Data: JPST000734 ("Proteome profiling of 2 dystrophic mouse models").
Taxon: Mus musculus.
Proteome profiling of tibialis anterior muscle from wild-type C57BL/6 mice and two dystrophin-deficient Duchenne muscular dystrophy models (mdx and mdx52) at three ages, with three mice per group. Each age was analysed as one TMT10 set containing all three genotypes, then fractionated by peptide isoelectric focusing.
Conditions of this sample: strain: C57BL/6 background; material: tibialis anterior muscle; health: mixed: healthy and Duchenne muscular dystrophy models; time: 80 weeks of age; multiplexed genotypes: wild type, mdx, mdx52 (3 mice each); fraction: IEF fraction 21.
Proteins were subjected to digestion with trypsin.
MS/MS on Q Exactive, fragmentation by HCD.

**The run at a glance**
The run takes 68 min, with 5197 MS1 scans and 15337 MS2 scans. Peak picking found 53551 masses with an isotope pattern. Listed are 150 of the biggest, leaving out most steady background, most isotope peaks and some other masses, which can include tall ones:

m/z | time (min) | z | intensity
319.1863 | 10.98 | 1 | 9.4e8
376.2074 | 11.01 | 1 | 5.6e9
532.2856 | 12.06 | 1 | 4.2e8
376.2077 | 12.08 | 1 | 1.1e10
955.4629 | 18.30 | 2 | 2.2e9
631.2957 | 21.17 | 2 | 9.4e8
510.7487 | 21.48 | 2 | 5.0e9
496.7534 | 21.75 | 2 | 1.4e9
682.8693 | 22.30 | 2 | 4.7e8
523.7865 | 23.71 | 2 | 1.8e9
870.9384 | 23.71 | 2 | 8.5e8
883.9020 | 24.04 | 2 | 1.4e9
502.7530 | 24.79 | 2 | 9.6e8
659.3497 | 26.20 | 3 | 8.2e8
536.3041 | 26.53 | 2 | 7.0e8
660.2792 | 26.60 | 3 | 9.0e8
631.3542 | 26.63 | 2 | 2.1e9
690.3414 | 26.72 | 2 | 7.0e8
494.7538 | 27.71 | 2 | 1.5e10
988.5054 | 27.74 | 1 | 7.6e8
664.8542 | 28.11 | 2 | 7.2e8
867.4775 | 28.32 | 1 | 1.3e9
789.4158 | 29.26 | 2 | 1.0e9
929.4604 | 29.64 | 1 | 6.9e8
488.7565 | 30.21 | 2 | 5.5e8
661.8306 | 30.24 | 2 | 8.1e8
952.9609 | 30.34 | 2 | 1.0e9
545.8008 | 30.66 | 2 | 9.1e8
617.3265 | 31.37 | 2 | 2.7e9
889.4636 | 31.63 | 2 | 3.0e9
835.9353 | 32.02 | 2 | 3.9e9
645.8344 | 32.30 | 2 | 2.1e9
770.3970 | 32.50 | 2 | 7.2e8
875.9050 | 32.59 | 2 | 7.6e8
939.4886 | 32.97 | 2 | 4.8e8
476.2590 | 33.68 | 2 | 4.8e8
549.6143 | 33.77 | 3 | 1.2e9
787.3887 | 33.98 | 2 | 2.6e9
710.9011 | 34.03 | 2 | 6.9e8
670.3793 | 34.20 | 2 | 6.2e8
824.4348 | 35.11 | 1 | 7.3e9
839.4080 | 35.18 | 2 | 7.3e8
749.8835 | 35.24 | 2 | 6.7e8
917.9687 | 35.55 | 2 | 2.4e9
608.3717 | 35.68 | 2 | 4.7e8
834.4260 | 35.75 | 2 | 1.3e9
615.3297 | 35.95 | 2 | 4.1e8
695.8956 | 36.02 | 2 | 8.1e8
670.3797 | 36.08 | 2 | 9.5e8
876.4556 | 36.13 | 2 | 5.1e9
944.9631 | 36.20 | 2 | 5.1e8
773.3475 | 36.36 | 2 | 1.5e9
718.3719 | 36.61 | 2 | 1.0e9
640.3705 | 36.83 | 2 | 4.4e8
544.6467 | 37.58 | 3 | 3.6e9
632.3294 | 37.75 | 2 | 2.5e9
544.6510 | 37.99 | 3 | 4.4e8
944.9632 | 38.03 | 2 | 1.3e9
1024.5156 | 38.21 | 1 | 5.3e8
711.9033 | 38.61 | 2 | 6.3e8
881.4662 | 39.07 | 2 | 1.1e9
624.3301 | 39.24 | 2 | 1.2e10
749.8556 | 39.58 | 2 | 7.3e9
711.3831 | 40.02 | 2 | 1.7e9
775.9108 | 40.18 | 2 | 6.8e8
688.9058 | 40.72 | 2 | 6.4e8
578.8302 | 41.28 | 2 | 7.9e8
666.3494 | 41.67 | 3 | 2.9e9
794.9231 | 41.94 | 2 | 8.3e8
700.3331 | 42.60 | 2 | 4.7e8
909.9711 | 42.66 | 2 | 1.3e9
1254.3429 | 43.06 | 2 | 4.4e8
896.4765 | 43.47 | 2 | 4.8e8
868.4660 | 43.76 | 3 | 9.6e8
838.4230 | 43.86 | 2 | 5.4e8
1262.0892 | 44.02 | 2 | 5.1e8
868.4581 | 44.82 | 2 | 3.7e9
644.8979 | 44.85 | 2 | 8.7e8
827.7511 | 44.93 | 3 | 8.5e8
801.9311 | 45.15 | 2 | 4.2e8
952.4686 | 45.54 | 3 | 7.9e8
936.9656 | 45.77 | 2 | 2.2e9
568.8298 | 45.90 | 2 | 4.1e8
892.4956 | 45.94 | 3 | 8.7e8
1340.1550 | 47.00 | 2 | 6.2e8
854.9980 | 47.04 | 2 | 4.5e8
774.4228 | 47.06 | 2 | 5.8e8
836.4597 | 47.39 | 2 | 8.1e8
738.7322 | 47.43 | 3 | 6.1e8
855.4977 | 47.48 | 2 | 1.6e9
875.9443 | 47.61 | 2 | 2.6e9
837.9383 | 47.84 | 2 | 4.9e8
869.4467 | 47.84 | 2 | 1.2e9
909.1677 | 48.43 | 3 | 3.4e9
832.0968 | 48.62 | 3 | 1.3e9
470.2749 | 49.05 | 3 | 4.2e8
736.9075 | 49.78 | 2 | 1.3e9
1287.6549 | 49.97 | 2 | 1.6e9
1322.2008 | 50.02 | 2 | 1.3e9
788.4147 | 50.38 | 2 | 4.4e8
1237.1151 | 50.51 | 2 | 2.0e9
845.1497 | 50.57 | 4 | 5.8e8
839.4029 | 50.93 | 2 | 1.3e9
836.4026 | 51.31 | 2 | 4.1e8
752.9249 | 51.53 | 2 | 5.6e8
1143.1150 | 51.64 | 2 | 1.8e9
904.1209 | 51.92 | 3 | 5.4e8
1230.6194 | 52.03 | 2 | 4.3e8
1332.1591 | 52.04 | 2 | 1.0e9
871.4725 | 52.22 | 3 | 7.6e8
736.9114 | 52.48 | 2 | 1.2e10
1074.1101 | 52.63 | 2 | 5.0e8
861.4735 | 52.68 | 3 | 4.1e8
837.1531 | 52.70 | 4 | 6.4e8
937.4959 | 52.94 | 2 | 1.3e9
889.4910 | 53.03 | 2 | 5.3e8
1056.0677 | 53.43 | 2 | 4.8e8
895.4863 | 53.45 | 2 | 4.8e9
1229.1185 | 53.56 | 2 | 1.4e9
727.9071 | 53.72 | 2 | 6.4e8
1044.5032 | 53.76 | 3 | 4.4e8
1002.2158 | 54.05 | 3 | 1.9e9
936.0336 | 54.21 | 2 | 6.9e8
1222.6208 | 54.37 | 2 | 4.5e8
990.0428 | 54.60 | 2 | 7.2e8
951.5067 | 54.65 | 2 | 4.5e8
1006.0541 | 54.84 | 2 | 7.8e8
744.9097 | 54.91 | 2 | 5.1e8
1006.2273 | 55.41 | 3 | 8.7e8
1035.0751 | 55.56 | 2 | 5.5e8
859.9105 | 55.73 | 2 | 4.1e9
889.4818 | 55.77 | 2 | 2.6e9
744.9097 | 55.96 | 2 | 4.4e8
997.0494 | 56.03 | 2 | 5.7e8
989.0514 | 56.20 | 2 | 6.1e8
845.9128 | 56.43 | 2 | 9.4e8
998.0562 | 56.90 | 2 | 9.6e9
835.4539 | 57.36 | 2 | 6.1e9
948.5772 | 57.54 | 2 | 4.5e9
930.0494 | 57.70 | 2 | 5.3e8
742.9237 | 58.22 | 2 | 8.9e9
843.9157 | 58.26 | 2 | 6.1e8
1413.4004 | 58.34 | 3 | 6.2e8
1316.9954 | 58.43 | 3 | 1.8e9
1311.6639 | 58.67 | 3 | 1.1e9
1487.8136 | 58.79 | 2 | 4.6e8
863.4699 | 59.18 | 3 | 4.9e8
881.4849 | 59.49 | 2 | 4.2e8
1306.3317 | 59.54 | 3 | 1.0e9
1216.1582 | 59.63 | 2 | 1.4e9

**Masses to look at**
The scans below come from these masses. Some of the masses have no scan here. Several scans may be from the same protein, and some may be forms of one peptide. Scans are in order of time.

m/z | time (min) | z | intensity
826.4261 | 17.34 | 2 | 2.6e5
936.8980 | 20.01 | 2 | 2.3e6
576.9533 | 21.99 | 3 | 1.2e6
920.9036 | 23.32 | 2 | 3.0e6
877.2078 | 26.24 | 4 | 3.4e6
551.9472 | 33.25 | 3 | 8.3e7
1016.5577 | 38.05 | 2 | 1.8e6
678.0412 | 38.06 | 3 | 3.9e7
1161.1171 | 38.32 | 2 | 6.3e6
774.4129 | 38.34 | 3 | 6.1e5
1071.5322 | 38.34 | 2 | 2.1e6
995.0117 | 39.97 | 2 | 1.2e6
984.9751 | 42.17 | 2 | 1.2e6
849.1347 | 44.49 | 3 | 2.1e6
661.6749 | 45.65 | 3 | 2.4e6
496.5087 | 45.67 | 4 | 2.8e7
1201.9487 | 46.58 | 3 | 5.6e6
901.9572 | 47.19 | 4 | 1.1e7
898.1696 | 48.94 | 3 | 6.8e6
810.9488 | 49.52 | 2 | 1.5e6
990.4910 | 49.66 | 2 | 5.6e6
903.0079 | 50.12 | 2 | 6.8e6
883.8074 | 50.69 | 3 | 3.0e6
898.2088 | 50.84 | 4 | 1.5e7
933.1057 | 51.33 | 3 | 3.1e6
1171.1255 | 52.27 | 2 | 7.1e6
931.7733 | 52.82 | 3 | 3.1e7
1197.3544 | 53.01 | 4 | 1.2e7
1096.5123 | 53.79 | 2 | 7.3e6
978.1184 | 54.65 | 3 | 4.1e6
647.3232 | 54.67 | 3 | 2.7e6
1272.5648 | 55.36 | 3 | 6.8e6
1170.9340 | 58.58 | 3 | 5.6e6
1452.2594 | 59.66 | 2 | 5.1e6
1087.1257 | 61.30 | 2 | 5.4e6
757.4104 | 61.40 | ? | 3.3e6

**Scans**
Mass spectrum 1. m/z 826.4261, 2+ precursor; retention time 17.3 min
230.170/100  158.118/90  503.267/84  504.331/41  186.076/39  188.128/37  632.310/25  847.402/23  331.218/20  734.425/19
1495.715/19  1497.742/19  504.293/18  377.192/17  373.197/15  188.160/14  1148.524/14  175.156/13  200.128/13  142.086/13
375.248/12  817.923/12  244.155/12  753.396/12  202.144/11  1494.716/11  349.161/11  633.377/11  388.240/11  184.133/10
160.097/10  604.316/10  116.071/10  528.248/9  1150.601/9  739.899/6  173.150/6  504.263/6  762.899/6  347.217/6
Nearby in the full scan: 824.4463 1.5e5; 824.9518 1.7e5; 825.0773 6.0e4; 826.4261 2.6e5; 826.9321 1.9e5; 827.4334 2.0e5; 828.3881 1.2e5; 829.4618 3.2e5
Peak assignments:
y2+ +K(tmt)Q 504.33
y3+ +E 633.38
y4+ +T 734.43
b1+ +(tmt)-T 331.22
b2+ +G 388.24
b3+ +D 503.27
b4+ +E 632.31
b6+ +SQ 847.40
b9+ +ATE 1148.52
b10++ +K(tmt) 753.40
a4+ 604.32
p-NH3++ 817.92
cleaved tag 230.17
Plausible peptides:
  (tmt)-TGDESQATEK(tmt)Q - highly likely, 90%
Source protein: Afamin (Afm, O89020)

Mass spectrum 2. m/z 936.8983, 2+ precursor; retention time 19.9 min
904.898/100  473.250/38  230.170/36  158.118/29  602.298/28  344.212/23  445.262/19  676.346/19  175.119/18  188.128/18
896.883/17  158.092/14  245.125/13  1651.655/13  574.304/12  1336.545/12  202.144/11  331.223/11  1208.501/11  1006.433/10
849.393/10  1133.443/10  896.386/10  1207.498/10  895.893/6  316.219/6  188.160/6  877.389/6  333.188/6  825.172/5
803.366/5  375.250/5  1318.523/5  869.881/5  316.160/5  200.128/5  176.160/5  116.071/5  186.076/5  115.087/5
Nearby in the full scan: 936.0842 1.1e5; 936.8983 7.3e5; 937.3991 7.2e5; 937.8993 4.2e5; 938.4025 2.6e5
Peak assignments:
y1+ +R 175.12
y3+ +AS 333.19
b1+ +(tmt)-N 344.21
b2+ +E 473.25
b3+ +E 602.30
b5+ +GW(diox) 877.39
b6+ +E 1006.43
b8+ +NS 1207.50
b9+ +E 1336.55
y1-NH3+ 158.09
y2-NH3+ 245.13
y3-NH3+ 316.16
y8-CH4SO+ 803.37
b9-H2O+ 1318.52
a1+ 316.22
a2+ 445.26
a3+ 574.30
a5+ 849.39
p-CH4SO++ 904.90
cleaved tag 230.17
b8+ isotope 1208.50
Plausible peptides:
  (tmt)-NEEGW(diox)ENSEGM(ox)ASR - highly likely, 90%
Source protein: Immunoglobulin-like and fibronectin type III domain-containing protein 1 (Igfn1, Q3KNY0)

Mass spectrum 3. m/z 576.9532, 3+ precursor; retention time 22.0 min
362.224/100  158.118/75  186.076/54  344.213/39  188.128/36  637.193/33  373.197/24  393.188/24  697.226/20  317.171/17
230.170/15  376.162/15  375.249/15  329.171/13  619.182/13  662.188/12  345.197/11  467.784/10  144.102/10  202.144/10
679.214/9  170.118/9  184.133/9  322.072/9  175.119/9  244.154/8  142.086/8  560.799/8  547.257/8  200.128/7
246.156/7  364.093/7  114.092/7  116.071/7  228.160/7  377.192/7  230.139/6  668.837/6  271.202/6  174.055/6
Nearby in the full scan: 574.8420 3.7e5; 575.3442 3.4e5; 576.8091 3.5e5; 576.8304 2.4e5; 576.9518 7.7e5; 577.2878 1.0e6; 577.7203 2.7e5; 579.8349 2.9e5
Peak assignments:
y1+ +R 175.12
y2+ +W(diox) 393.19
b1+ +(tmt)-D 345.20
b3+ +SD 547.26
b6++ +K(tmt)TD 560.80
b8++ +TD 668.84
y2-NH3+ 376.16
cleaved tag 230.17
Plausible peptides:
  (tmt)-DSDK(tmt)TDTDW(diox)R - about even, 40%
Source protein: Eukaryotic translation initiation factor 4B (Eif4b, Q8BGD9), if the peptide is right

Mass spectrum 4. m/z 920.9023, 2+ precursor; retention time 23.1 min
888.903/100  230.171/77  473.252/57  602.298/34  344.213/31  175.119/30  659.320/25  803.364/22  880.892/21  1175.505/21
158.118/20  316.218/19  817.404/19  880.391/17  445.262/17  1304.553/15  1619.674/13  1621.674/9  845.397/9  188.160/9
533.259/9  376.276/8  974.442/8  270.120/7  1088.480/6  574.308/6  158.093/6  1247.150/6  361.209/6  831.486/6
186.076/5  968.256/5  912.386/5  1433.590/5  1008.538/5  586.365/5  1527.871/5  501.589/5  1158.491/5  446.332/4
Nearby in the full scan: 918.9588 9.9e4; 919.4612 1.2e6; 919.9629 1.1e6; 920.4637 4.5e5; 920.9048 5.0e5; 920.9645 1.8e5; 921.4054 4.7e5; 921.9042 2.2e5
Against scan 2, this peptide measures about 31.99 Da lighter. The peaks in common include scan 2's b1+, b2+, b3+ and y1+. Shifted by that mass: that scan's b5+ to 845.40, b6+ to 974.44, b8+ to 1175.51, b9+ to 1304.55.
Peak assignments:
y1+ +R 175.12
b1+ +(tmt)-N 344.21
b2+ +E 473.25
b3+ +E 602.30
b4+ +G 659.32
b5+ +W 845.40
b6+ +E 974.44
b7+ +N 1088.48
b8+ +S 1175.51
b9+ +E 1304.55
y1-NH3+ 158.09
y8-CH4SO+ 803.36
y13-CH4SO+ 1433.59
b8-NH3+ 1158.49
a1+ 316.22
a2+ 445.26
a3+ 574.31
a5+ 817.40
p-CH4SO++ 888.90
p-NH3++ 912.39
cleaved tag 230.17
Plausible peptides:
  (tmt)-NEEGWENSEGM(ox)ASR - almost certain, 99%
Source protein: Immunoglobulin-like and fibronectin type III domain-containing protein 1 (Igfn1, Q3KNY0)

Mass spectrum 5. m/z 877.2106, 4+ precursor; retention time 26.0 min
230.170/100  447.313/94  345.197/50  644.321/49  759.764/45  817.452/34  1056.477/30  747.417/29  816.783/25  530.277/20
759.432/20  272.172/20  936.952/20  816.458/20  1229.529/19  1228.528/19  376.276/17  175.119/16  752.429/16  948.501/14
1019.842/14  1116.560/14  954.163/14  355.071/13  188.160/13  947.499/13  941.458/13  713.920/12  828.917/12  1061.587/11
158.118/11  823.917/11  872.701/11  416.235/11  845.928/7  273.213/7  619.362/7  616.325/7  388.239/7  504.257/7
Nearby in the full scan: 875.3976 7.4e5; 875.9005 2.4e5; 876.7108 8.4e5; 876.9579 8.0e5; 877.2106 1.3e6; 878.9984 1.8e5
Peak assignments:
y1+ +K(tmt) 376.28
y2+ +A 447.31
y4+ +GD 619.36
y6+ +GA 747.42
y8+ +AE 947.50
y11++ +AQK(tmt) 752.43
y12++ +Q 816.46
y16+++ 759.43
y18+++ +GD 816.78
y22+++ 954.16
b1+ +(tmt)-D 345.20
b2+ +A 416.24
b3+ +N 530.28
b4+ +N 644.32
b7+ +PAE 941.46
b8+ +N(deam) 1056.48
b10+ +GD 1228.53
b12++ +AK(tmt) 828.92
b14++ +TD 936.95
b24+++ 1019.84
a2+ 388.24
a4+ 616.33
cleaved tag 230.17
y16+++ isotope 759.76
y8+ isotope 948.50
b10+ isotope 1229.53
Plausible peptides:
  (tmt)-DANNPAEN(deam)GDAK(tmt)TDQAQK(tmt)AEGAGDAK(tmt) selected as M+2 - highly likely, 90%
Source protein: Non-histone chromosomal protein HMG-17 (Hmgn2, P09602)

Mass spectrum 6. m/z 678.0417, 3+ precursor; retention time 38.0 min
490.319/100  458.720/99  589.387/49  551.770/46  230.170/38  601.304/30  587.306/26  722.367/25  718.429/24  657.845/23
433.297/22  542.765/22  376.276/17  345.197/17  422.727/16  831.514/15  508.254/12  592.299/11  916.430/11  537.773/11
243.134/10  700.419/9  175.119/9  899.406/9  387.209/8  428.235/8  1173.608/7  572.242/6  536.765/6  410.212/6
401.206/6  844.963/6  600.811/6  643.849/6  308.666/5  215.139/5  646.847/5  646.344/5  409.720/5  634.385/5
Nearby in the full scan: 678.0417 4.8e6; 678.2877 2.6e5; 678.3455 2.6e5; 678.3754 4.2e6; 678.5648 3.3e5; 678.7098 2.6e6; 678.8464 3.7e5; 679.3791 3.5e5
Peak assignments:
y1+ +K(tmt) 376.28
y2+ +G 433.30
y3+ +G 490.32
y4+ +V 589.39
y5+ +E 718.43
y6+ +L 831.51
b1+ +(tmt)-D 345.20
b3++ +DR 308.67
b5++ +GQ 401.21
b6+ +D 916.43
b6++ 458.72
b7++ +V 508.25
b8++ +S 551.77
b9++ +V 601.30
b10++ +L 657.85
b11++ +E 722.37
y5-H2O+ 700.42
b6-NH3+ 899.41
b8-H2O++ 542.77
b9-H2O++ 592.30
int LE-CO 215.14
int LE 243.13
cleaved tag 230.17
Plausible peptides:
  (tmt)-DDRGQDVSVLEVGGK(tmt) - almost certain, 99%
Source protein: Myomesin 2 (Myom2, Q14BI5)

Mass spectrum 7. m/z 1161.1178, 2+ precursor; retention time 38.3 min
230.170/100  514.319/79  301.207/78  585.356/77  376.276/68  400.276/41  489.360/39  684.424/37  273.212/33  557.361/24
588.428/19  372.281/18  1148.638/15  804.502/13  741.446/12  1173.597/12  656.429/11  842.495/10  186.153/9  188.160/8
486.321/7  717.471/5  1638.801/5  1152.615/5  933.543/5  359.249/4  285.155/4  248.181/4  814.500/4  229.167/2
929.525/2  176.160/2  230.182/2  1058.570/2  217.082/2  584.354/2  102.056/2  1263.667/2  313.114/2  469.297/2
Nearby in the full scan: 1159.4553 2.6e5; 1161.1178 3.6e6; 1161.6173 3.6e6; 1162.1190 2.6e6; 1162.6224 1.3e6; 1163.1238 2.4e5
Peak assignments:
y1+ +K(tmt) 376.28
y2+ +I 489.36
y3+ +V 588.43
y4+ +E 717.47
y5+ +S 804.50
y6+ +E 933.54
y8+ +SQ 1148.64
y9+ +N(deam) 1263.67
b1+ +(tmt)-A 301.21
b2+ +V 400.28
b3+ +N 514.32
b4+ +A 585.36
b5+ +V 684.42
b6+ +G 741.45
b7+ +T 842.50
b8+ +S 929.53
b9+ +E 1058.57
b10+ +N(deam) 1173.60
y1-NH3+ 359.25
a1+ 273.21
a2+ 372.28
a3+ 486.32
a4+ 557.36
a5+ 656.43
a7+ 814.50
int SE 217.08
int VNA 285.16
imm. E 102.06
cleaved tag 230.17
Plausible peptides:
  (tmt)-AVNAVGTSEN(deam)SQESEVIK(tmt) - almost certain, 99%
Source protein: Myomesin 2 (Myom2, Q14BI5)

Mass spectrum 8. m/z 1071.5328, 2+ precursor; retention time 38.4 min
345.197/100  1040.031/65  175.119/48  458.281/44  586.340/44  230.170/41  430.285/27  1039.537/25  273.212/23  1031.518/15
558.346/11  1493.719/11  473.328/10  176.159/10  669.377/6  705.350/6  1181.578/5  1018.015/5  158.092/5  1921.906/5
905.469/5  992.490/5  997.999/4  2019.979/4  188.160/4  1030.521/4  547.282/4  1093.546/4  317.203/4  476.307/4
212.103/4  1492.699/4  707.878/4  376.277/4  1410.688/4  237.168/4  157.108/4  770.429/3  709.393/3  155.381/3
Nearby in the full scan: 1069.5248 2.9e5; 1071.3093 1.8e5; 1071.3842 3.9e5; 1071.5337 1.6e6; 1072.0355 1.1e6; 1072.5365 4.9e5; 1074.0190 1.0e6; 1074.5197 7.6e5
Peak assignments:
y1+ +R 175.12
y5+ 547.28
y7+ +SA 705.35
y9+ +SL 905.47
y10+ +S 992.49
y11+ +T 1093.55
b1+ +(tmt)-D 345.20
b2+ +I 458.28
b3+ +Q 586.34
y1-H2O+ 157.11
y1-NH3+ 158.09
b4-CH4SO+ 669.38
b5-CH4SO+ 770.43
a1+ 317.20
a2+ 430.29
a3+ 558.35
p-CH4SO++ 1039.54
cleaved tag 230.17
Plausible peptides:
  (tmt)-DIQM(ox)TQSTSSLSASLGDR - almost certain, 98%
Source protein: Ig kappa chain V-V region HP 123E6 (P01646)

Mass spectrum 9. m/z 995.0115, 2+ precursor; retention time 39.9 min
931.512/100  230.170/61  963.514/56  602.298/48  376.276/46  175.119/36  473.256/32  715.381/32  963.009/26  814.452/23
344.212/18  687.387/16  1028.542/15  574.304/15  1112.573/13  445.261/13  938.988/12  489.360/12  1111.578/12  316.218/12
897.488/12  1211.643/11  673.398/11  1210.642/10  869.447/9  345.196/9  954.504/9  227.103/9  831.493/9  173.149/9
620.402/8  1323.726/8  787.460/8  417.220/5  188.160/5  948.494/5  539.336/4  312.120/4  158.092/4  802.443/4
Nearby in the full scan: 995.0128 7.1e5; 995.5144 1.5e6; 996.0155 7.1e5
Peak assignments:
y1+ +R 175.12
y6+ 673.40
y7+ +E 802.44
y9+ +PE 1028.54
b1+ +(tmt)-N 344.21
b2+ +E 473.26
b3+ +E 602.30
b4+ +I 715.38
b5+ +V 814.45
y1-NH3+ 158.09
y10-CH4SO+ 1111.58
y11-CH4SO+ 1210.64
y12-CH4SO+ 1323.73
b6-CH4SO+ 897.49
a1+ 316.22
a2+ 445.26
a3+ 574.30
a4+ 687.39
p-CH4SO++ 963.01
cleaved tag 230.17
p-CH4SO++ isotope 963.51
y10-CH4SO+ isotope 1112.57
y11-CH4SO+ isotope 1211.64
Plausible peptides:
  (tmt)-NEEIVM(ox)PEEQTGLVR - almost certain, 99%
Source protein: Golgi-specific brefeldin A-resistance guanine nucleotide exchange factor 1 (Gbf1, Q6DFZ1)

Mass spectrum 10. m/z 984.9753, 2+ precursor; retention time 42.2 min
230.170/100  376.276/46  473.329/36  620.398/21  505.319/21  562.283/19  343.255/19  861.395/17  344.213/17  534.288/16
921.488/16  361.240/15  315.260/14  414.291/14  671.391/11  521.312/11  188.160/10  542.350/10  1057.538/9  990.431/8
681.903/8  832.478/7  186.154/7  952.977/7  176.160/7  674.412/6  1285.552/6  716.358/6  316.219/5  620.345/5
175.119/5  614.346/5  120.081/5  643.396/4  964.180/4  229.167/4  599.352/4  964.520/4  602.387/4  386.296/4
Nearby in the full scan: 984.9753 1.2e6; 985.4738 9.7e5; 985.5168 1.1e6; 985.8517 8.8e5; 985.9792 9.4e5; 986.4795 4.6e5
Peak assignments:
y1+ +K(tmt) 376.28
y2+ +P 473.33
y3+ +F 620.40
y5+ +PD 832.48
b1+ +(tmt)-N 344.21
b2+ +W(diox) 562.28
b5+ +PSD 861.40
b6+ +E 990.43
y3-H2O+ 602.39
b9-CH4SO+ 1285.55
a1+ 316.22
a2+ 534.29
p-CH4SO++ 952.98
imm. F 120.08
cleaved tag 230.17
Plausible peptides:
  (tmt)-NW(diox)PSDEM(ox)PDFPK(tmt) - highly likely, 90%
Source protein: Rho GTPase-activating protein 1 (Arhgap1, Q5FWK3)

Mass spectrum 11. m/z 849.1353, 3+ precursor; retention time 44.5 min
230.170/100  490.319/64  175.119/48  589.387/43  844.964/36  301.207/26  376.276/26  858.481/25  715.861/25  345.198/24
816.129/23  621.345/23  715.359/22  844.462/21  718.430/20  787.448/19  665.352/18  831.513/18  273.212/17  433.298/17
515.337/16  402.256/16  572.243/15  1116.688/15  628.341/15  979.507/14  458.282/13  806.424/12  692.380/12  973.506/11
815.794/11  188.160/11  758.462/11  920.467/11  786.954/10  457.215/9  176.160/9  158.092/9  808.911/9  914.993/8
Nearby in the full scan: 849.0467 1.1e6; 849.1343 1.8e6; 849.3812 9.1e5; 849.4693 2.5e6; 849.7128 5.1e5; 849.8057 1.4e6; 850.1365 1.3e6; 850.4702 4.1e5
Against scan 6, this peptide measures about 513.28 Da heavier. The peaks in common include scan 6's y1+, y2+, y3+, y4+, y5+ and y6+. Moved by the same mass, divided by the ion's charge: that scan's b1+ to 858.48 (b5+ here), b6++ to 715.36 (b10++ here).
Peak assignments:
y1+ +K(tmt) 376.28
y2+ +G 433.30
y3+ +G 490.32
y4+ +V 589.39
y5+ +E 718.43
y6+ +L 831.51
y9+ +VSV 1116.69
y13++ 786.95
y14++ +D 844.46
b1+ +(tmt)-A 301.21
b2+ +T 402.26
b3+ +L 515.34
b5+ +K(succ)D 858.48
b6+ +D 973.51
b10++ 715.36
a1+ 273.21
int DRGQ 457.22
cleaved tag 230.17
b10++ isotope 715.86
y14++ isotope 844.96
Plausible peptides:
  (tmt)-ATLK(succ)DDRGQDVSVLEVGGK(tmt) - highly likely, 90%
Source protein: Myomesin 2 (Myom2, Q14BI5)

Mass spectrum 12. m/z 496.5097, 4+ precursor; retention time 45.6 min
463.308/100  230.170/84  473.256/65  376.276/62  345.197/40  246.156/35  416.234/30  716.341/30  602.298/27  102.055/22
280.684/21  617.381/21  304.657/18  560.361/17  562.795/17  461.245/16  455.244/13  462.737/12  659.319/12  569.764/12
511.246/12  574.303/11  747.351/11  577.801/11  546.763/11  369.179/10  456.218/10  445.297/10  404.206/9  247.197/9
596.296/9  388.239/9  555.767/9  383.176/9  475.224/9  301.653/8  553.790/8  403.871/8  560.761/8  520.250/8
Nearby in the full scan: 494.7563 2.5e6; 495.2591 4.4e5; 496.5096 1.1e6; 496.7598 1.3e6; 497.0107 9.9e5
Peak assignments:
y1+ +K(tmt) 376.28
y2+ +S 463.31
y3+ +P 560.36
y3++ 280.68
y4+ +G 617.38
y9++ 577.80
b1+ +(tmt)-D 345.20
b2+ +A 416.23
b3+ +G 473.26
b4+ +E 602.30
b5+ +G 659.32
b6+ +G 716.34
y2-H2O+ 445.30
b3-H2O+ 455.24
a2+ 388.24
a4+ 574.30
imm. E 102.06
cleaved tag 230.17
Plausible peptides:
  (tmt)-DAGEGGLSLAVEGPSK(tmt), carrying a calcium ion in place of two protons (+37.947 Da) at an undetermined site - highly likely, 90%
Source protein: Filamin-C (Flnc, Q8VHX6)

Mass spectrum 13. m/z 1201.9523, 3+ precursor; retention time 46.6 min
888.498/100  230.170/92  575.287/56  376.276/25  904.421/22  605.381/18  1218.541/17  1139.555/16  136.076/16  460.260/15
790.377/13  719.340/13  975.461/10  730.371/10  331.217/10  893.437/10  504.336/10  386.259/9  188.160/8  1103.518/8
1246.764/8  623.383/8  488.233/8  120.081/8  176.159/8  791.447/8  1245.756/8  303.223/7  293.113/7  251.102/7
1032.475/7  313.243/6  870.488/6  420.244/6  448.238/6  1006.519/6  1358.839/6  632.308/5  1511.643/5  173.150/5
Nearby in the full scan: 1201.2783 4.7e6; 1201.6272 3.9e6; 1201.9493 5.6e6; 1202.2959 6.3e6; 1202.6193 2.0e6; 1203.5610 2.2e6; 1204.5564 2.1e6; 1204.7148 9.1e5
Peak assignments:
y1+ +K(tmt) 376.28
y2+ +Q 504.34
y3+ +T 605.38
y5+ +GE 791.45
y6+ +P 888.50
y7+ +K(tmt) 1245.76
y7++ 623.38
y8+ +L 1358.84
b1+ +(tmt)-T 331.22
b2+ +E 460.26
b3+ +D 575.29
b4+ +G 632.31
b5+ +S 719.34
b6+ +A 790.38
b7+ +N 904.42
b8+ +A 975.46
b9+ +G 1032.48
b10+ +A 1103.52
b11+ +D 1218.54
y6-H2O+ 870.49
a1+ 303.22
int YE 293.11
imm. F 120.08
imm. Y 136.08
cleaved tag 230.17
y7+ isotope 1246.76
Plausible peptides:
  (tmt)-TEDGSANAGADYEFTEGTVVLK(tmt)PGETQK(tmt) selected as M+2 - almost certain, 99%
Source protein: Sodium/calcium exchanger 3 (Slc8a3, S4R2P9)

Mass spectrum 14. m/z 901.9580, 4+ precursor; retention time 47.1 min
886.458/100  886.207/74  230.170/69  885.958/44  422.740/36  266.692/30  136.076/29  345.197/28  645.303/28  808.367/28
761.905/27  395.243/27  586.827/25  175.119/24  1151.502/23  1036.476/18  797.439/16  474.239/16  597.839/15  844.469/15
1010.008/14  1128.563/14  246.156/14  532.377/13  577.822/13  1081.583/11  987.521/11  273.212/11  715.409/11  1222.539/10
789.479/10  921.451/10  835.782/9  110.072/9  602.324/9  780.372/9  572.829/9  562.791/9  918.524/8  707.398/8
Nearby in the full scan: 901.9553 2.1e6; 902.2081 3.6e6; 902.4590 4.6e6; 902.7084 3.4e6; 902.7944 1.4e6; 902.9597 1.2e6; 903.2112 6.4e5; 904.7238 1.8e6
Peak assignments:
y1+ +R 175.12
y2+ +K(tmt) 532.38
y2++ 266.69
y5+ +AGE 789.48
y5++ 395.24
y6+ +E 918.52
y7+ +Y 1081.58
y8++ +L 597.84
y11++ +AQE 761.91
b1+ +(tmt)-D 345.20
b2+ +E 474.24
b4+ +GN 645.30
b5+ +Y 808.37
b6+ +L 921.45
b7+ +D 1036.48
b8+ +D 1151.50
b9+ +A 1222.54
a5+ 780.37
p-CH4SO++++ 885.96
imm. Y 136.08
cleaved tag 230.17
p-CH4SO++++ isotope 886.21
p-CH4SO++++ 2nd isotope 886.46
Plausible peptides:
  (tmt)-DEGNYLDDALM(ox)K(tmt)QDAQELYEAGEK(tmt)R - almost certain, 99%
Source protein: Annexin A4 (Anxa4, P97429)

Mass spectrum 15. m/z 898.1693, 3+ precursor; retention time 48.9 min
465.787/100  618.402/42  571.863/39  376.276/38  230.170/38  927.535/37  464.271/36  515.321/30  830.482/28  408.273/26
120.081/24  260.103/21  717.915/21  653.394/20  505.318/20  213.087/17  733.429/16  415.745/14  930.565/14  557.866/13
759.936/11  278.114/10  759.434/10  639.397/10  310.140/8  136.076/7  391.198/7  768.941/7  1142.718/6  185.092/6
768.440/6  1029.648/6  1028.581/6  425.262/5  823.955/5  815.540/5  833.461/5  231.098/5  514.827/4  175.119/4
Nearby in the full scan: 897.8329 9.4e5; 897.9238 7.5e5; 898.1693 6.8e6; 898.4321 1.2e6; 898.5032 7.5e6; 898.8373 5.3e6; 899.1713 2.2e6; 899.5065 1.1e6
Peak assignments:
y1+ +K(tmt) 376.28
y2+ +E 505.32
y3+ +L 618.40
y4+ +D 733.43
y5+ +P 830.48
y5++ 415.75
y6+ +P 927.54
y6++ 464.27
y7+ +T 1028.58
b3+ +(tmt)-LK(tmt)D 815.54
b3++ 408.27
b4+ +D 930.57
b4++ 465.79
b5++ +V 515.32
b6+ +L 1142.72
b6++ 571.86
b7++ +Y 653.39
b8++ +E 717.92
b9++ +T 768.44
b9-H2O++ 759.43
b10-H2O++ 823.96
int PD-CO 185.09
int PD 213.09
int ET 231.10
int PPD 310.14
imm. Y 136.08
cleaved tag 230.17
b9-H2O++ isotope 759.94
b9++ isotope 768.94
Plausible peptides:
  (tmt)-LK(tmt)DDVLYETETPPDLEK(tmt) - almost certain, 99%
Source protein: Myomesin 2 (Myom2, Q14BI5)

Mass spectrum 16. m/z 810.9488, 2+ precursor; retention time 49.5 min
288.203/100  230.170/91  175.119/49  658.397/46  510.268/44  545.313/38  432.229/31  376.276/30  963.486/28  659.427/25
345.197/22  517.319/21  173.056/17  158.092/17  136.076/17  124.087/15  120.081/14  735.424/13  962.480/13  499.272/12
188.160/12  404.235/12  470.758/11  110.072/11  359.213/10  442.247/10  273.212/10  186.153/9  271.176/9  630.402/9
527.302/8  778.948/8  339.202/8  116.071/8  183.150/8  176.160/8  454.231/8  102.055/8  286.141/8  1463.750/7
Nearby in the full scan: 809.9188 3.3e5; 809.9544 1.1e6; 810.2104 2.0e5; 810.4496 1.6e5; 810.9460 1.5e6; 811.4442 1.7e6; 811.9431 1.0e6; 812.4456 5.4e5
Peak assignments:
y1+ +R 175.12
y4+ +TAY 510.27
y8+ 963.49
b1+ +(tmt)-D 345.20
b2+ +S 432.23
b3+ +L 545.31
b4+ +L 658.40
y1-NH3+ 158.09
b3-H2O+ 527.30
a2+ 404.24
a3+ 517.32
a4+ 630.40
int PLQ 339.20
int PLQD 454.23
imm. Y 136.08
cleaved tag 230.17
Plausible peptides:
  (tmt)-DSLLPLQDTAYR - highly likely, 90%
Source protein: Transcription factor Gibbin (Ahdc1, Q6PAL7)

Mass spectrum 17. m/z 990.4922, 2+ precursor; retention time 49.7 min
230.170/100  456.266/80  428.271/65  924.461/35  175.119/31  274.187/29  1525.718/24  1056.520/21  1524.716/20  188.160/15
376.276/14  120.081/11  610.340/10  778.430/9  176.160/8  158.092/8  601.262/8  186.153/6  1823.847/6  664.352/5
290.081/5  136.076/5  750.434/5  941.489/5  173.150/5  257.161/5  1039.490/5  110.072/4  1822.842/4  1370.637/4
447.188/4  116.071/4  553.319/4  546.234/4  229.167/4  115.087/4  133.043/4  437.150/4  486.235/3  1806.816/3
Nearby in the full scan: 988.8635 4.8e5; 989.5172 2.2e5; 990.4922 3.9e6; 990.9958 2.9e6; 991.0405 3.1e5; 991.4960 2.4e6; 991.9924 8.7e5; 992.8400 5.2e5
Peak assignments:
y1+ +R 175.12
y2+ +V 274.19
y7+ 924.46
y8+ +D 1039.49
y11+ +PAY 1370.64
y13+ +PG 1524.72
b2+ +(tmt)-PE 456.27
b3+ +P 553.32
b4+ +G 610.34
b6+ +PA 778.43
b7+ +Y 941.49
b8+ +D 1056.52
y1-NH3+ 158.09
y2-NH3+ 257.16
y4-NH3+ 546.23
a2+ 428.27
a6+ 750.43
int C(cam)E 290.08
int FC(cam)E 437.15
int PAYD 447.19
int PGPAY 486.24
int PGPAYD 601.26
imm. F 120.08
imm. C(cam) 133.04
imm. Y 136.08
cleaved tag 230.17
y13+ isotope 1525.72
Plausible peptides:
  (tmt)-PEPGPAYDLTFC(cam)EVR - almost certain, 99%
Source protein: Myomesin 2 (Myom2, Q14BI5)

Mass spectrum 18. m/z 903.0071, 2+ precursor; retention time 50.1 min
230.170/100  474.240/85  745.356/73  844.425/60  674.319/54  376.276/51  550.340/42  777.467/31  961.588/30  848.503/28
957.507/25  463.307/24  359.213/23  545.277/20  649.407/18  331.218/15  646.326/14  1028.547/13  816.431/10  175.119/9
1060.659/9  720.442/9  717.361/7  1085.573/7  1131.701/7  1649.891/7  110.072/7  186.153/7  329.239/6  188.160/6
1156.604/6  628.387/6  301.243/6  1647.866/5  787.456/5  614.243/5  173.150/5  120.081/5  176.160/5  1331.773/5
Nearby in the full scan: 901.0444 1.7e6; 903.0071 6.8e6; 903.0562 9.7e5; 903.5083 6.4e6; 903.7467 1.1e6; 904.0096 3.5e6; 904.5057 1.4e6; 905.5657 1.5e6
Peak assignments:
y1+ +K(tmt) 376.28
y2+ +S 463.31
y3+ +S 550.34
y4+ +V 649.41
y5+ +A 720.44
y6+ +G 777.47
y7+ +A 848.50
y8+ +L 961.59
y9+ +V 1060.66
y10+ +A 1131.70
y12+ +AE 1331.77
b1+ +(tmt)-E 359.21
b2+ +D 474.24
b3+ +A 545.28
b4+ +E 674.32
b5+ +A 745.36
b6+ +V 844.43
b7+ +L 957.51
b8+ +A 1028.55
b9+ +G 1085.57
b10+ +A 1156.60
a1+ 331.22
a4+ 646.33
a5+ 717.36
a6+ 816.43
cleaved tag 230.17
Plausible peptides:
  (tmt)-EDAEAVLAGAVSSK(tmt) - almost certain, 99%
Source protein: Mitochondrial coenzyme A transporter SLC25A42 (Slc25a42, Q8R0Y8)

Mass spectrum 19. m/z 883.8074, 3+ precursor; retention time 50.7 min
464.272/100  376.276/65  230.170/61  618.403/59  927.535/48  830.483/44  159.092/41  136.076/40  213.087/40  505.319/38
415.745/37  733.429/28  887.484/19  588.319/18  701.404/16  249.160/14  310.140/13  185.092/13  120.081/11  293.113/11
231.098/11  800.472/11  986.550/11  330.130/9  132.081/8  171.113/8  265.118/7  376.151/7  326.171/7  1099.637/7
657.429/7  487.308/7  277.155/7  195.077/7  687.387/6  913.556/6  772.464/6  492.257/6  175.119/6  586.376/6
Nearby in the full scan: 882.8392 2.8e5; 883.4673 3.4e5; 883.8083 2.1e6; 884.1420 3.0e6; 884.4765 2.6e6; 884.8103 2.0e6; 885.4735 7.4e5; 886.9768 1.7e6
Against scan 15, this peptide measures about 43.09 Da lighter. Shared peaks include scan 15's y1+, y2+, y3+, y4+, y5+, y5++, y6+ and y6++. Shifted by that mass: scan 15's b4+ to 887.48 (b5+ here), b6+ to 1099.64 (b7+ here).
Peak assignments:
y1+ +K(tmt) 376.28
y2+ +E 505.32
y3+ +L 618.40
y4+ +D 733.43
y5+ +P 830.48
y5++ 415.75
y6+ +P 927.54
y6++ 464.27
b3+ +WLK(tmt) 657.43
b5+ +DD 887.48
b6+ +V 986.55
b7+ +L 1099.64
y2-H2O+ 487.31
int PD-CO 185.09
int PD 213.09
int ET 231.10
int LY-CO 249.16
int YE-CO 265.12
int LY 277.16
int YE 293.11
int PPD 310.14
int PDL 326.17
int DDV 330.13
int LK(tmt)D 586.38
int K(tmt)DD 588.32
int K(tmt)DDV 687.39
int LK(tmt)DD 701.40
imm. Y 136.08
imm. W 159.09
cleaved tag 230.17
Plausible peptides:
  WLK(tmt)DDVLYETETPPDLEK(tmt) - almost certain, 99%
Source protein: Myomesin 2 (Myom2, Q14BI5)

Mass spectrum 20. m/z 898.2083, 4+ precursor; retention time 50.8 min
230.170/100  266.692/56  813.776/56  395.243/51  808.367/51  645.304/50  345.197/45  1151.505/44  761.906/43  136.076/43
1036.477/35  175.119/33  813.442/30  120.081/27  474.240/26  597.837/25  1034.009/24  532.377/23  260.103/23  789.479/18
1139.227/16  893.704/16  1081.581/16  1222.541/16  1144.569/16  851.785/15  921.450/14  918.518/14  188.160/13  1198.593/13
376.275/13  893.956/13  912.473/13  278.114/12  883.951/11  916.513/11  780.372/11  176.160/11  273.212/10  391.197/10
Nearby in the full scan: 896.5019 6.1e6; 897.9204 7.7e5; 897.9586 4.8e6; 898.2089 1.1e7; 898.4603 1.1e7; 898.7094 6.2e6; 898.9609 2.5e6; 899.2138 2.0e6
Peak assignments:
y1+ +R 175.12
y2+ +K(tmt) 532.38
y2++ 266.69
y5+ +AGE 789.48
y5++ 395.24
y6+ +E 918.52
y7+ +Y 1081.58
y8++ +L 597.84
y11++ +AQE 761.91
y17+++ 813.44
y18+++ +D 851.79
b1+ +(tmt)-D 345.20
b2+ +E 474.24
b4+ +GN 645.30
b5+ +Y 808.37
b6+ +L 921.45
b7+ +D 1036.48
b8+ +D 1151.51
b9+ +A 1222.54
b12++ +LMK(tmt) 912.47
b14++ +QD 1034.01
a5+ 780.37
p-NH3++++ 893.70
int NY 278.11
int NYL 391.20
imm. Y 136.08
cleaved tag 230.17
y17+++ isotope 813.78
p-NH3++++ isotope 893.96
Plausible peptides:
  (tmt)-DEGNYLDDALMK(tmt)QDAQELYEAGEK(tmt)R selected as M+1 - almost certain, 99%
Source protein: Annexin A4 (Anxa4, P97429)

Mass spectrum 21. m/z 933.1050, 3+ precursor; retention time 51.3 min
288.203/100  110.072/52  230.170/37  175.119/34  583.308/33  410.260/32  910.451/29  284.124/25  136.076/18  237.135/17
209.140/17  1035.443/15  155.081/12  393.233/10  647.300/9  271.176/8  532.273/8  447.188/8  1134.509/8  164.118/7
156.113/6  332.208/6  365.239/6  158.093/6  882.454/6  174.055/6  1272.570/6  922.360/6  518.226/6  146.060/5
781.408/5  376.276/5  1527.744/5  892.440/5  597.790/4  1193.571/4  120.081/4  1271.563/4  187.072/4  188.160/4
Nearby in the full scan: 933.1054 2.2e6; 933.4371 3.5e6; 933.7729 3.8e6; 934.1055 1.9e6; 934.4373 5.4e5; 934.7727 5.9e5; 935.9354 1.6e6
Peak assignments:
y1+ +R 175.12
y2+ +I 288.20
y4+ +ED 532.27
y5+ +D 647.30
y7+ +C(cam)D 922.36
y8+ +I 1035.44
y8++ 518.23
y9+ +V 1134.51
y10+ +H 1271.56
b1+ +(tmt)-Y 393.23
b2+ +W(kyn) 583.31
b4+ +PT 781.41
b5+ +E 910.45
b8+ +PGE 1193.57
y1-NH3+ 158.09
y2-NH3+ 271.18
b5-H2O+ 892.44
a1+ 365.24
a5+ 882.45
int PG 155.08
int GE 187.07
int VH-CO 209.14
int VH 237.14
int EPG 284.12
int PGEY 447.19
imm. H 110.07
imm. Y 136.08
cleaved tag 230.17
y10+ isotope 1272.57
Plausible peptides:
  (tmt)-YW(kyn)PTEPGEYAVHVIC(cam)DDEDIR - highly likely, 90%
Source protein: Filamin-C (Flnc, Q8VHX6)

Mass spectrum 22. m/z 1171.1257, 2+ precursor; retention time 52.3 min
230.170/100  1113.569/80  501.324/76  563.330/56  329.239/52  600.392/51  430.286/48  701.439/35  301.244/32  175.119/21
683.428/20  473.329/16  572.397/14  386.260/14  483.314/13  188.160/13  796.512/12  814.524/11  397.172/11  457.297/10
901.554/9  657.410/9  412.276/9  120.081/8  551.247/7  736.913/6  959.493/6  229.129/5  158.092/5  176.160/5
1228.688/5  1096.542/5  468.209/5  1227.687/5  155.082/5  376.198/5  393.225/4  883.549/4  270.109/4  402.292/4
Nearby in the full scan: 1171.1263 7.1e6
Peak assignments:
y1+ +R 175.12
y3+ +FA 393.23
y5+ +AV 563.33
y9+ 959.49
y11+ +PG 1113.57
b1+ +(tmt)-V 329.24
b2+ +T 430.29
b3+ +A 501.32
b4+ +V 600.39
b5+ +T 701.44
b6+ +L 814.52
b7+ +S 901.55
b11+ 1227.69
y1-NH3+ 158.09
y2-NH3+ 229.13
y3-NH3+ 376.20
y11-NH3+ 1096.54
b2-H2O+ 412.28
b3-H2O+ 483.31
b5-H2O+ 683.43
b6-H2O+ 796.51
b7-H2O+ 883.55
a1+ 301.24
a2+ 402.29
a3+ 473.33
a4+ 572.40
int GP 155.08
int PGD 270.11
int PPSD 397.17
int PPSDA 468.21
int PGPPSD 551.25
imm. F 120.08
cleaved tag 230.17
b11+ isotope 1228.69
Plausible peptides:
  (tmt)-VTAVTLSGPGDPGPPSDAVFAR selected as M+1 - almost certain, 99%
Source protein: Immunoglobulin-like and fibronectin type III domain-containing protein 1 (Igfn1, Q3KNY0)

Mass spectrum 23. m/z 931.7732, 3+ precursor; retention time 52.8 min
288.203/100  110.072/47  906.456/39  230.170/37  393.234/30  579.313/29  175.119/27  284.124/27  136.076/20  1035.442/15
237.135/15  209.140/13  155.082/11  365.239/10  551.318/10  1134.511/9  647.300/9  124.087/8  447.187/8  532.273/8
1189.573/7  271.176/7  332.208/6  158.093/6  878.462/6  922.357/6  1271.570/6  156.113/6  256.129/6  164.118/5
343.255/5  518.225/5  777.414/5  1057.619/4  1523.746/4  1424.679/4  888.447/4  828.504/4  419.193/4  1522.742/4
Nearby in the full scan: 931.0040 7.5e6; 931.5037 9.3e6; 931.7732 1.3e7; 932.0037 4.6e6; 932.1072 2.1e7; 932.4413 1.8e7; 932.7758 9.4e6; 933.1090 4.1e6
Against scan 21, the neutral mass is about 4.00 Da lighter. The peaks in common include that scan's y2+, y4+, y5+, y7+, y8+, y8++, y9+ and y10+. Moved by the same mass: that scan's b2+ to 579.31, b4+ to 777.41, b5+ to 906.46, b8+ to 1189.57.
Peak assignments:
y1+ +R 175.12
y2+ +I 288.20
y4+ +ED 532.27
y5+ +D 647.30
y7+ +C(cam)D 922.36
y8+ +I 1035.44
y8++ 518.23
y9+ +V 1134.51
y10+ +H 1271.57
b1+ +(tmt)-Y 393.23
b2+ +W 579.31
b4+ +PT 777.41
b5+ +E 906.46
b8+ +PGE 1189.57
b11+ +YAV 1522.74
y1-NH3+ 158.09
y2-NH3+ 271.18
b5-H2O+ 888.45
a1+ 365.24
a2+ 551.32
a5+ 878.46
int PG 155.08
int VH-CO 209.14
int VH 237.14
int EPG 284.12
int PGEY 447.19
imm. H 110.07
imm. Y 136.08
cleaved tag 230.17
b11+ isotope 1523.75
Plausible peptides:
  (tmt)-YWPTEPGEYAVHVIC(cam)DDEDIR - almost certain, 99%
Source protein: Filamin-C (Flnc, Q8VHX6)

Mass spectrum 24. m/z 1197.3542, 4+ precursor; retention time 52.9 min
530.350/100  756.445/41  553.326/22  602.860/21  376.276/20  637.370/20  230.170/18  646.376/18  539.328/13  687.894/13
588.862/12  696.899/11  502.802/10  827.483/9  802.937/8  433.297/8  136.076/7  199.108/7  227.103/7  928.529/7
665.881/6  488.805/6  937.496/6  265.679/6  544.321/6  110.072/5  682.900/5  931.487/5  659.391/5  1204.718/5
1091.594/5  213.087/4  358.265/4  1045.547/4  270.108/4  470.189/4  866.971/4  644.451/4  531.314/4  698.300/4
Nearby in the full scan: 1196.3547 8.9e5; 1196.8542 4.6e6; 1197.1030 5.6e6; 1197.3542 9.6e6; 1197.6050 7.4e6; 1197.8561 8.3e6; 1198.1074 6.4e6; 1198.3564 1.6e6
Peak assignments:
y1+ +K(tmt) 376.28
y2+ +G 433.30
y3+ +P 530.35
y3++ 265.68
y4+ +E 659.39
y5+ +P 756.45
y6+ +A 827.48
y7+ +T 928.53
y8+ +Y 1091.59
b2+ +(tmt)-GK(tmt) 644.45
b5++ +VTC(cam) 502.80
b6++ +T 553.33
b7+ +V 1204.72
b7++ 602.86
b8++ +S 646.38
b9++ +T 696.90
b11++ +PD 802.94
b13++ +GA 866.97
b14++ +E 931.49
b16++ +LD 1045.55
y1-H2O+ 358.27
b6-H2O++ 544.32
b8-H2O++ 637.37
b9-H2O++ 687.89
int TP 199.11
int PD 213.09
int PE 227.10
int PDG 270.11
int PDGAE 470.19
imm. H 110.07
imm. Y 136.08
cleaved tag 230.17
Plausible peptides:
  (tmt)-GK(tmt)VTC(cam)TVSTPDGAELDVDVVENHDGTFDIYYTAPEPGK(tmt) selected as M+2 - highly likely, 85%
Source protein: Filamin-C (Flnc, Q8VHX6)

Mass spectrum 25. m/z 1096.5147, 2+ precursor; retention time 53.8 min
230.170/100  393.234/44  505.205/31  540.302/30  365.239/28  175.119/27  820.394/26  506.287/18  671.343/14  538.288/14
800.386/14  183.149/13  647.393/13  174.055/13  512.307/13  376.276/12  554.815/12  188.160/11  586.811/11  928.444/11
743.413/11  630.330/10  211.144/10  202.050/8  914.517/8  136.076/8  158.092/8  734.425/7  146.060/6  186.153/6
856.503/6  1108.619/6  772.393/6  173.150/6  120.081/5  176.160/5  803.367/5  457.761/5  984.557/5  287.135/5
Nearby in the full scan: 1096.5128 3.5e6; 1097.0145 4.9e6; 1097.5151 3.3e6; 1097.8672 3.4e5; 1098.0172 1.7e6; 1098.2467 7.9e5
Peak assignments:
y1+ +R 175.12
y6+ 820.39
b1+ +(tmt)-Y 393.23
b2+ +F 540.30
b3+ +M 671.34
b4+ +E 800.39
b5+ +Q 928.44
y1-NH3+ 158.09
y2-NH3+ 287.14
y3-NH3+ 505.21
y6-NH3+ 803.37
a1+ 365.24
a2+ 512.31
a4+ 772.39
imm. F 120.08
imm. Y 136.08
cleaved tag 230.17
Plausible peptides:
  (tmt)-YFMEQTVEDNLAW(diox)ER - highly likely, 85%
Source protein: Myomesin 2 (Myom2, Q14BI5)

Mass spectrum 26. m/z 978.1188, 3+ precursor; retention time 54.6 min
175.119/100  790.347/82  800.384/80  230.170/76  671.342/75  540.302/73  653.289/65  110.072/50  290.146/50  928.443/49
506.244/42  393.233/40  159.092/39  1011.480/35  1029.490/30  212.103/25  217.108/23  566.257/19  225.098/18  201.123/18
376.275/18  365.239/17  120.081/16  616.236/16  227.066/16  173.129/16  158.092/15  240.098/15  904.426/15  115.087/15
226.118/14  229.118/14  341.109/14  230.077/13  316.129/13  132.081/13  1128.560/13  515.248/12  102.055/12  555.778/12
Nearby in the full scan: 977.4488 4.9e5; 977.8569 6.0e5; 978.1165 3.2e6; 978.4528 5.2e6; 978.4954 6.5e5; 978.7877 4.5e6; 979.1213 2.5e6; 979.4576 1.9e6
Against scan 25, this peptide measures about 740.32 Da heavier. Shared peaks include that scan's b1+, b2+, b3+, b4+, b5+ and y1+.
Peak assignments:
y1+ +R 175.12
y2+ +D 290.15
y4+ +FE 566.26
y5+ +S 653.29
y6+ +H 790.35
b1+ +(tmt)-Y 393.23
b2+ +F 540.30
b3+ +M 671.34
b4+ +E 800.38
b5+ +Q 928.44
b6+ +T 1029.49
b7+ +V 1128.56
y1-NH3+ 158.09
b6-H2O+ 1011.48
a1+ 365.24
int TV-CO 173.13
int TV 201.12
int HS 225.10
int VE 229.12
int WE 316.13
imm. E 102.06
imm. H 110.07
imm. F 120.08
imm. W 159.09
cleaved tag 230.17
Plausible peptides:
  (tmt)-YFMEQTVEDN(deam)LAWERHSFEDR - highly likely, 85%
Source protein: Myomesin 2 (Myom2, Q14BI5)

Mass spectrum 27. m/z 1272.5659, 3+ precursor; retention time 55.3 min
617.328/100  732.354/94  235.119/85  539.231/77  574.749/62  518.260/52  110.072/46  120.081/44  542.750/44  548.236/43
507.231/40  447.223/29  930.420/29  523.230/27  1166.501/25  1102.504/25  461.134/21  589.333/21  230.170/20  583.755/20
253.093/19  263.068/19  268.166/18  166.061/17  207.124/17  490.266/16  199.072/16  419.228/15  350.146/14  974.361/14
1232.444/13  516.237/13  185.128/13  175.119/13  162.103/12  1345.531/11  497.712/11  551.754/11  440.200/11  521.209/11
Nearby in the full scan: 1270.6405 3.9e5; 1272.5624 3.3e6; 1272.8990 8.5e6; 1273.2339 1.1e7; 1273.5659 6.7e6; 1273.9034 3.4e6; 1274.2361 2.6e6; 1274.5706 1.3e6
Peak assignments:
y1+ +R 175.12
y6+ 974.36
y8+ +EE 1232.44
y9+ +I 1345.53
b2+ +(tmt)-GC(cam) 447.22
b3+ +A 518.26
b4+ +V 617.33
b5+ +D 732.35
b9+ 1166.50
y3-NH3+ 523.23
b7-CH4SO+ 930.42
b9-CH4SO+ 1102.50
a2+ 419.23
a3+ 490.27
a4+ 589.33
int AL 185.13
int PH-CO 207.12
int PH 235.12
int HD 253.09
int DM(ox) 263.07
int PHD 350.15
int PHDNG 521.21
imm. H 110.07
imm. F 120.08
cleaved tag 230.17
Plausible peptides:
  (tmt)-GC(cam)AVDM(ox)DTALATFIPHDNGPAAIEEC(cam)C(cam)NW(diox)FR - about even, 40%
Source protein: Glycogen debranching enzyme (Agl, F8VPN4), if the peptide is right

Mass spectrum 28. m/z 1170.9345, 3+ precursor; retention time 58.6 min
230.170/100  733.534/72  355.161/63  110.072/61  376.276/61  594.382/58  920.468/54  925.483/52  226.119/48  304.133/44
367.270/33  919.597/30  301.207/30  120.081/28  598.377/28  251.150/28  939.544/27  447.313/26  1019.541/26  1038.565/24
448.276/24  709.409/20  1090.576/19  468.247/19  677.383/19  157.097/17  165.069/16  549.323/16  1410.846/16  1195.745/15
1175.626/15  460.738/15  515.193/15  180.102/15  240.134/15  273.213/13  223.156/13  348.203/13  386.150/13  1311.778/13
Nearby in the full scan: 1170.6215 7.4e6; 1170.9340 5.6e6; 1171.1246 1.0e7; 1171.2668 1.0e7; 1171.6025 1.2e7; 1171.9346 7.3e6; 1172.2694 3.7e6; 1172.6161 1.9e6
Peak assignments:
y1+ +K(tmt) 376.28
y2+ +A 447.31
y3+ +F 594.38
y4+ +D 709.41
y6+ +SE 925.48
y7+ +L 1038.57
y8+ +H 1175.63
b1+ +(tmt)-A 301.21
b2+ +F 448.28
b3+ +T 549.32
b4+ +Q 677.38
b6+ +QD 920.47
b7+ +V 1019.54
b8+ +A 1090.58
a1+ 273.21
int LH-CO 223.16
int LH 251.15
int PLH 348.20
imm. H 110.07
imm. F 120.08
cleaved tag 230.17
Plausible peptides:
  (tmt)-AFTQQDVATFSELTGDANPLHLSEDFAK(tmt) - almost certain, 99%
Source protein: Hydroxyacyl-thioester dehydratase type 2 (Rpp14, J3QMX0)

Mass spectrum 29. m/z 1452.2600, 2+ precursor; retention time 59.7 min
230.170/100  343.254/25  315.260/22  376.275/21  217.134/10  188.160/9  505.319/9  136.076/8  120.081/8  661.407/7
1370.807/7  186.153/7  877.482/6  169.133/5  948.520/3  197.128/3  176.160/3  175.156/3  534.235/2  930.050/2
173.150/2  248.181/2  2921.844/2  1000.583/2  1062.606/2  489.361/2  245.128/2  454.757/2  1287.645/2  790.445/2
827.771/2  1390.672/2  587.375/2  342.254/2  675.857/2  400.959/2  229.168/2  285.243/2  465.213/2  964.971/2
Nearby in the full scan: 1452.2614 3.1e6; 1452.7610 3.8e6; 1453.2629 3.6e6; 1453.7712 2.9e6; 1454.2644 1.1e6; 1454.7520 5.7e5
Peak assignments:
y1+ +K(tmt) 376.28
y2+ +E 505.32
y4+ +GV 661.41
y5+ +E 790.45
y6+ +S 877.48
y7+ +A 948.52
y11+ 1370.81
b1+ +(tmt)-I 343.25
b3+ +PF 587.38
b9+ 1287.65
a1+ 315.26
int PV-CO 169.13
int PV 197.13
int PF-CO 217.13
int PF 245.13
int PFYG 465.21
imm. F 120.08
imm. Y 136.08
cleaved tag 230.17
Plausible peptides:
  (tmt)-IPFYGSYTEMDPVIIASEGVEK(tmt) - highly likely, 90%
Source protein: Signal recognition particle subunit SRP54 (Srp54, P14576)

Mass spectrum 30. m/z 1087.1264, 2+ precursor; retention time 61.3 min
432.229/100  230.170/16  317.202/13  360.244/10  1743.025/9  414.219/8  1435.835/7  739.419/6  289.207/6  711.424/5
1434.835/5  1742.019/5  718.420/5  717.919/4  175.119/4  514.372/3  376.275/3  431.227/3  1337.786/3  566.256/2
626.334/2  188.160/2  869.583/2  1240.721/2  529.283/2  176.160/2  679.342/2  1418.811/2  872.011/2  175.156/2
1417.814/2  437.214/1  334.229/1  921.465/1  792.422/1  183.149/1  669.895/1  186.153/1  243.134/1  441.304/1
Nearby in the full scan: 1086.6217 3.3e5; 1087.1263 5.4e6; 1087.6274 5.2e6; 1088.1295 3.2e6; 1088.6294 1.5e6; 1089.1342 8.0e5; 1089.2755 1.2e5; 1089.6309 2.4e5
Peak assignments:
y1+ +R 175.12
y4+ +LLL 514.37
y7+ +LLE 869.58
y11+ 1240.72
y12+ +P 1337.79
y13+ +P 1434.84
y13++ 717.92
y16+ +PPL 1742.02
b1+ +(tmt)-S 317.20
b2+ +D 432.23
b3+ +P 529.28
b4+ +P 626.33
b5+ +L 739.42
y13-NH3+ 1417.81
b2-H2O+ 414.22
a1+ 289.21
a5+ 711.42
int EL 243.13
int PPGGQ 437.21
int PPGGQE 566.26
cleaved tag 230.17
y13++ isotope 718.42
y13-NH3+ isotope 1418.81
y13+ isotope 1435.84
y16+ isotope 1743.03
Plausible peptides:
  (tmt)-SDPPLPPGGQELLELLLR - almost certain, 99%
Source protein: G-protein-signaling modulator 3 (Gpsm3, Q3U1Z5)

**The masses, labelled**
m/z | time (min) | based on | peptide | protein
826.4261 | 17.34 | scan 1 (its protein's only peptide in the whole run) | (tmt)-TGDESQATEK(tmt)Q | Afm (rests on one peptide)
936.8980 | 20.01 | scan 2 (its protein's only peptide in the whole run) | (tmt)-NEEGW(diox)ENSEGM(ox)ASR | Igfn1 (rests on one peptide)
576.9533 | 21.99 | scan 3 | (tmt)-DSDK(tmt)TDTDW(diox)R (only a guess) | Eif4b, if the peptide is right
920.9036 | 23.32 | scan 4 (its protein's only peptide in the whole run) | (tmt)-NEEGWENSEGM(ox)ASR | Igfn1 (rests on one peptide)
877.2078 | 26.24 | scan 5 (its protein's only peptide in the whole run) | (tmt)-DANNPAEN(deam)GDAK(tmt)TDQAQK(tmt)AEGAGDAK(tmt) selected as M+2 | Hmgn2 (rests on one peptide)
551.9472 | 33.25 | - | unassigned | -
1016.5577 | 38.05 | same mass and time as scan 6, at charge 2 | (tmt)-DDRGQDVSVLEVGGK(tmt) | Myom2
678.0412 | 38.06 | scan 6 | (tmt)-DDRGQDVSVLEVGGK(tmt) | Myom2
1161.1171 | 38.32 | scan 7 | (tmt)-AVNAVGTSEN(deam)SQESEVIK(tmt) | Myom2
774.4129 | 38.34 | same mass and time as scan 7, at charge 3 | (tmt)-AVNAVGTSEN(deam)SQESEVIK(tmt) | Myom2
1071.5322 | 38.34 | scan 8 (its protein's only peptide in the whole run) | (tmt)-DIQM(ox)TQSTSSLSASLGDR | Ig kappa chain V-V region HP 123E6 (P01646) (rests on one peptide)
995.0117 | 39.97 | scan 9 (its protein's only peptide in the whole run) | (tmt)-NEEIVM(ox)PEEQTGLVR | Gbf1 (rests on one peptide)
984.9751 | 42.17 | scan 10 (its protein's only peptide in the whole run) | (tmt)-NW(diox)PSDEM(ox)PDFPK(tmt) | Arhgap1 (rests on one peptide)
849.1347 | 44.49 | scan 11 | (tmt)-ATLK(succ)DDRGQDVSVLEVGGK(tmt) | Myom2
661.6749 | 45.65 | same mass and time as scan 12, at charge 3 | (tmt)-DAGEGGLSLAVEGPSK(tmt) with a calcium ion in place of two protons (+37.947 Da); the site is not settled | Flnc
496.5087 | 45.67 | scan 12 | (tmt)-DAGEGGLSLAVEGPSK(tmt), carrying a calcium ion in place of two protons (+37.947 Da) at an undetermined site | Flnc
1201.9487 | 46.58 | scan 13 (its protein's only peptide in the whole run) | (tmt)-TEDGSANAGADYEFTEGTVVLK(tmt)PGETQK(tmt) selected as M+2 | Slc8a3 (rests on one peptide)
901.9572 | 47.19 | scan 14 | (tmt)-DEGNYLDDALM(ox)K(tmt)QDAQELYEAGEK(tmt)R | Anxa4
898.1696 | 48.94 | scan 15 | (tmt)-LK(tmt)DDVLYETETPPDLEK(tmt) | Myom2
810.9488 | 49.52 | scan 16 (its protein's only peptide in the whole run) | (tmt)-DSLLPLQDTAYR | Ahdc1 (rests on one peptide)
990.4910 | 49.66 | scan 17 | (tmt)-PEPGPAYDLTFC(cam)EVR | Myom2
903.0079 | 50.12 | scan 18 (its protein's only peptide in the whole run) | (tmt)-EDAEAVLAGAVSSK(tmt) | Slc25a42 (rests on one peptide)
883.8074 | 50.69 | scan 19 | WLK(tmt)DDVLYETETPPDLEK(tmt) | Myom2
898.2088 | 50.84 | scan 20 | (tmt)-DEGNYLDDALMK(tmt)QDAQELYEAGEK(tmt)R selected as M+1 | Anxa4
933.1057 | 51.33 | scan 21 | (tmt)-YW(kyn)PTEPGEYAVHVIC(cam)DDEDIR | Flnc
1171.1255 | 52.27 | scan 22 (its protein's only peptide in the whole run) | (tmt)-VTAVTLSGPGDPGPPSDAVFAR selected as M+1 | Igfn1 (rests on one peptide)
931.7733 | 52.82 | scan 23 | (tmt)-YWPTEPGEYAVHVIC(cam)DDEDIR | Flnc
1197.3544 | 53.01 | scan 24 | (tmt)-GK(tmt)VTC(cam)TVSTPDGAELDVDVVENHDGTFDIYYTAPEPGK(tmt) selected as M+2 | Flnc
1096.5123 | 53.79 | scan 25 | (tmt)-YFMEQTVEDNLAW(diox)ER | Myom2
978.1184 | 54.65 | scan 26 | (tmt)-YFMEQTVEDN(deam)LAWERHSFEDR | Myom2
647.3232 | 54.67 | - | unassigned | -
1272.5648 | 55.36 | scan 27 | (tmt)-GC(cam)AVDM(ox)DTALATFIPHDNGPAAIEEC(cam)C(cam)NW(diox)FR (only a guess) | Agl, if the peptide is right
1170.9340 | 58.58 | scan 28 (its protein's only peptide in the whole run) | (tmt)-AFTQQDVATFSELTGDANPLHLSEDFAK(tmt) | Rpp14 (rests on one peptide)
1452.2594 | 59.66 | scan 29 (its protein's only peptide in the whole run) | (tmt)-IPFYGSYTEMDPVIIASEGVEK(tmt) | Srp54 (rests on one peptide)
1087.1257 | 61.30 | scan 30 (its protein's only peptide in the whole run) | (tmt)-SDPPLPPGGQELLELLLR | Gpsm3 (rests on one peptide)
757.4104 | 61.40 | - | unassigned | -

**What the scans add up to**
- Scans 2, 4 and 22: 2 peptides of Immunoglobulin-like and fibronectin type III domain-containing protein 1 (Igfn1, Q3KNY0). These scans cover residues 1092-1105 and 2416-2437 of its 2849 residues.
- Scans 6, 7, 11, 15, 17, 19, 25 and 26: 8 peptides of Myomesin 2 (Myom2, Q14BI5). These scans cover residues 129-149, 686-703, 811-825, 1163-1180 and 1200-1218 of its 1463 residues.
- Scans 12, 21, 23 and 24: 3 peptides of Filamin-C (Flnc, Q8VHX6). These scans cover residues 631-651, 1677-1714 and 1887-1902 of its 2726 residues.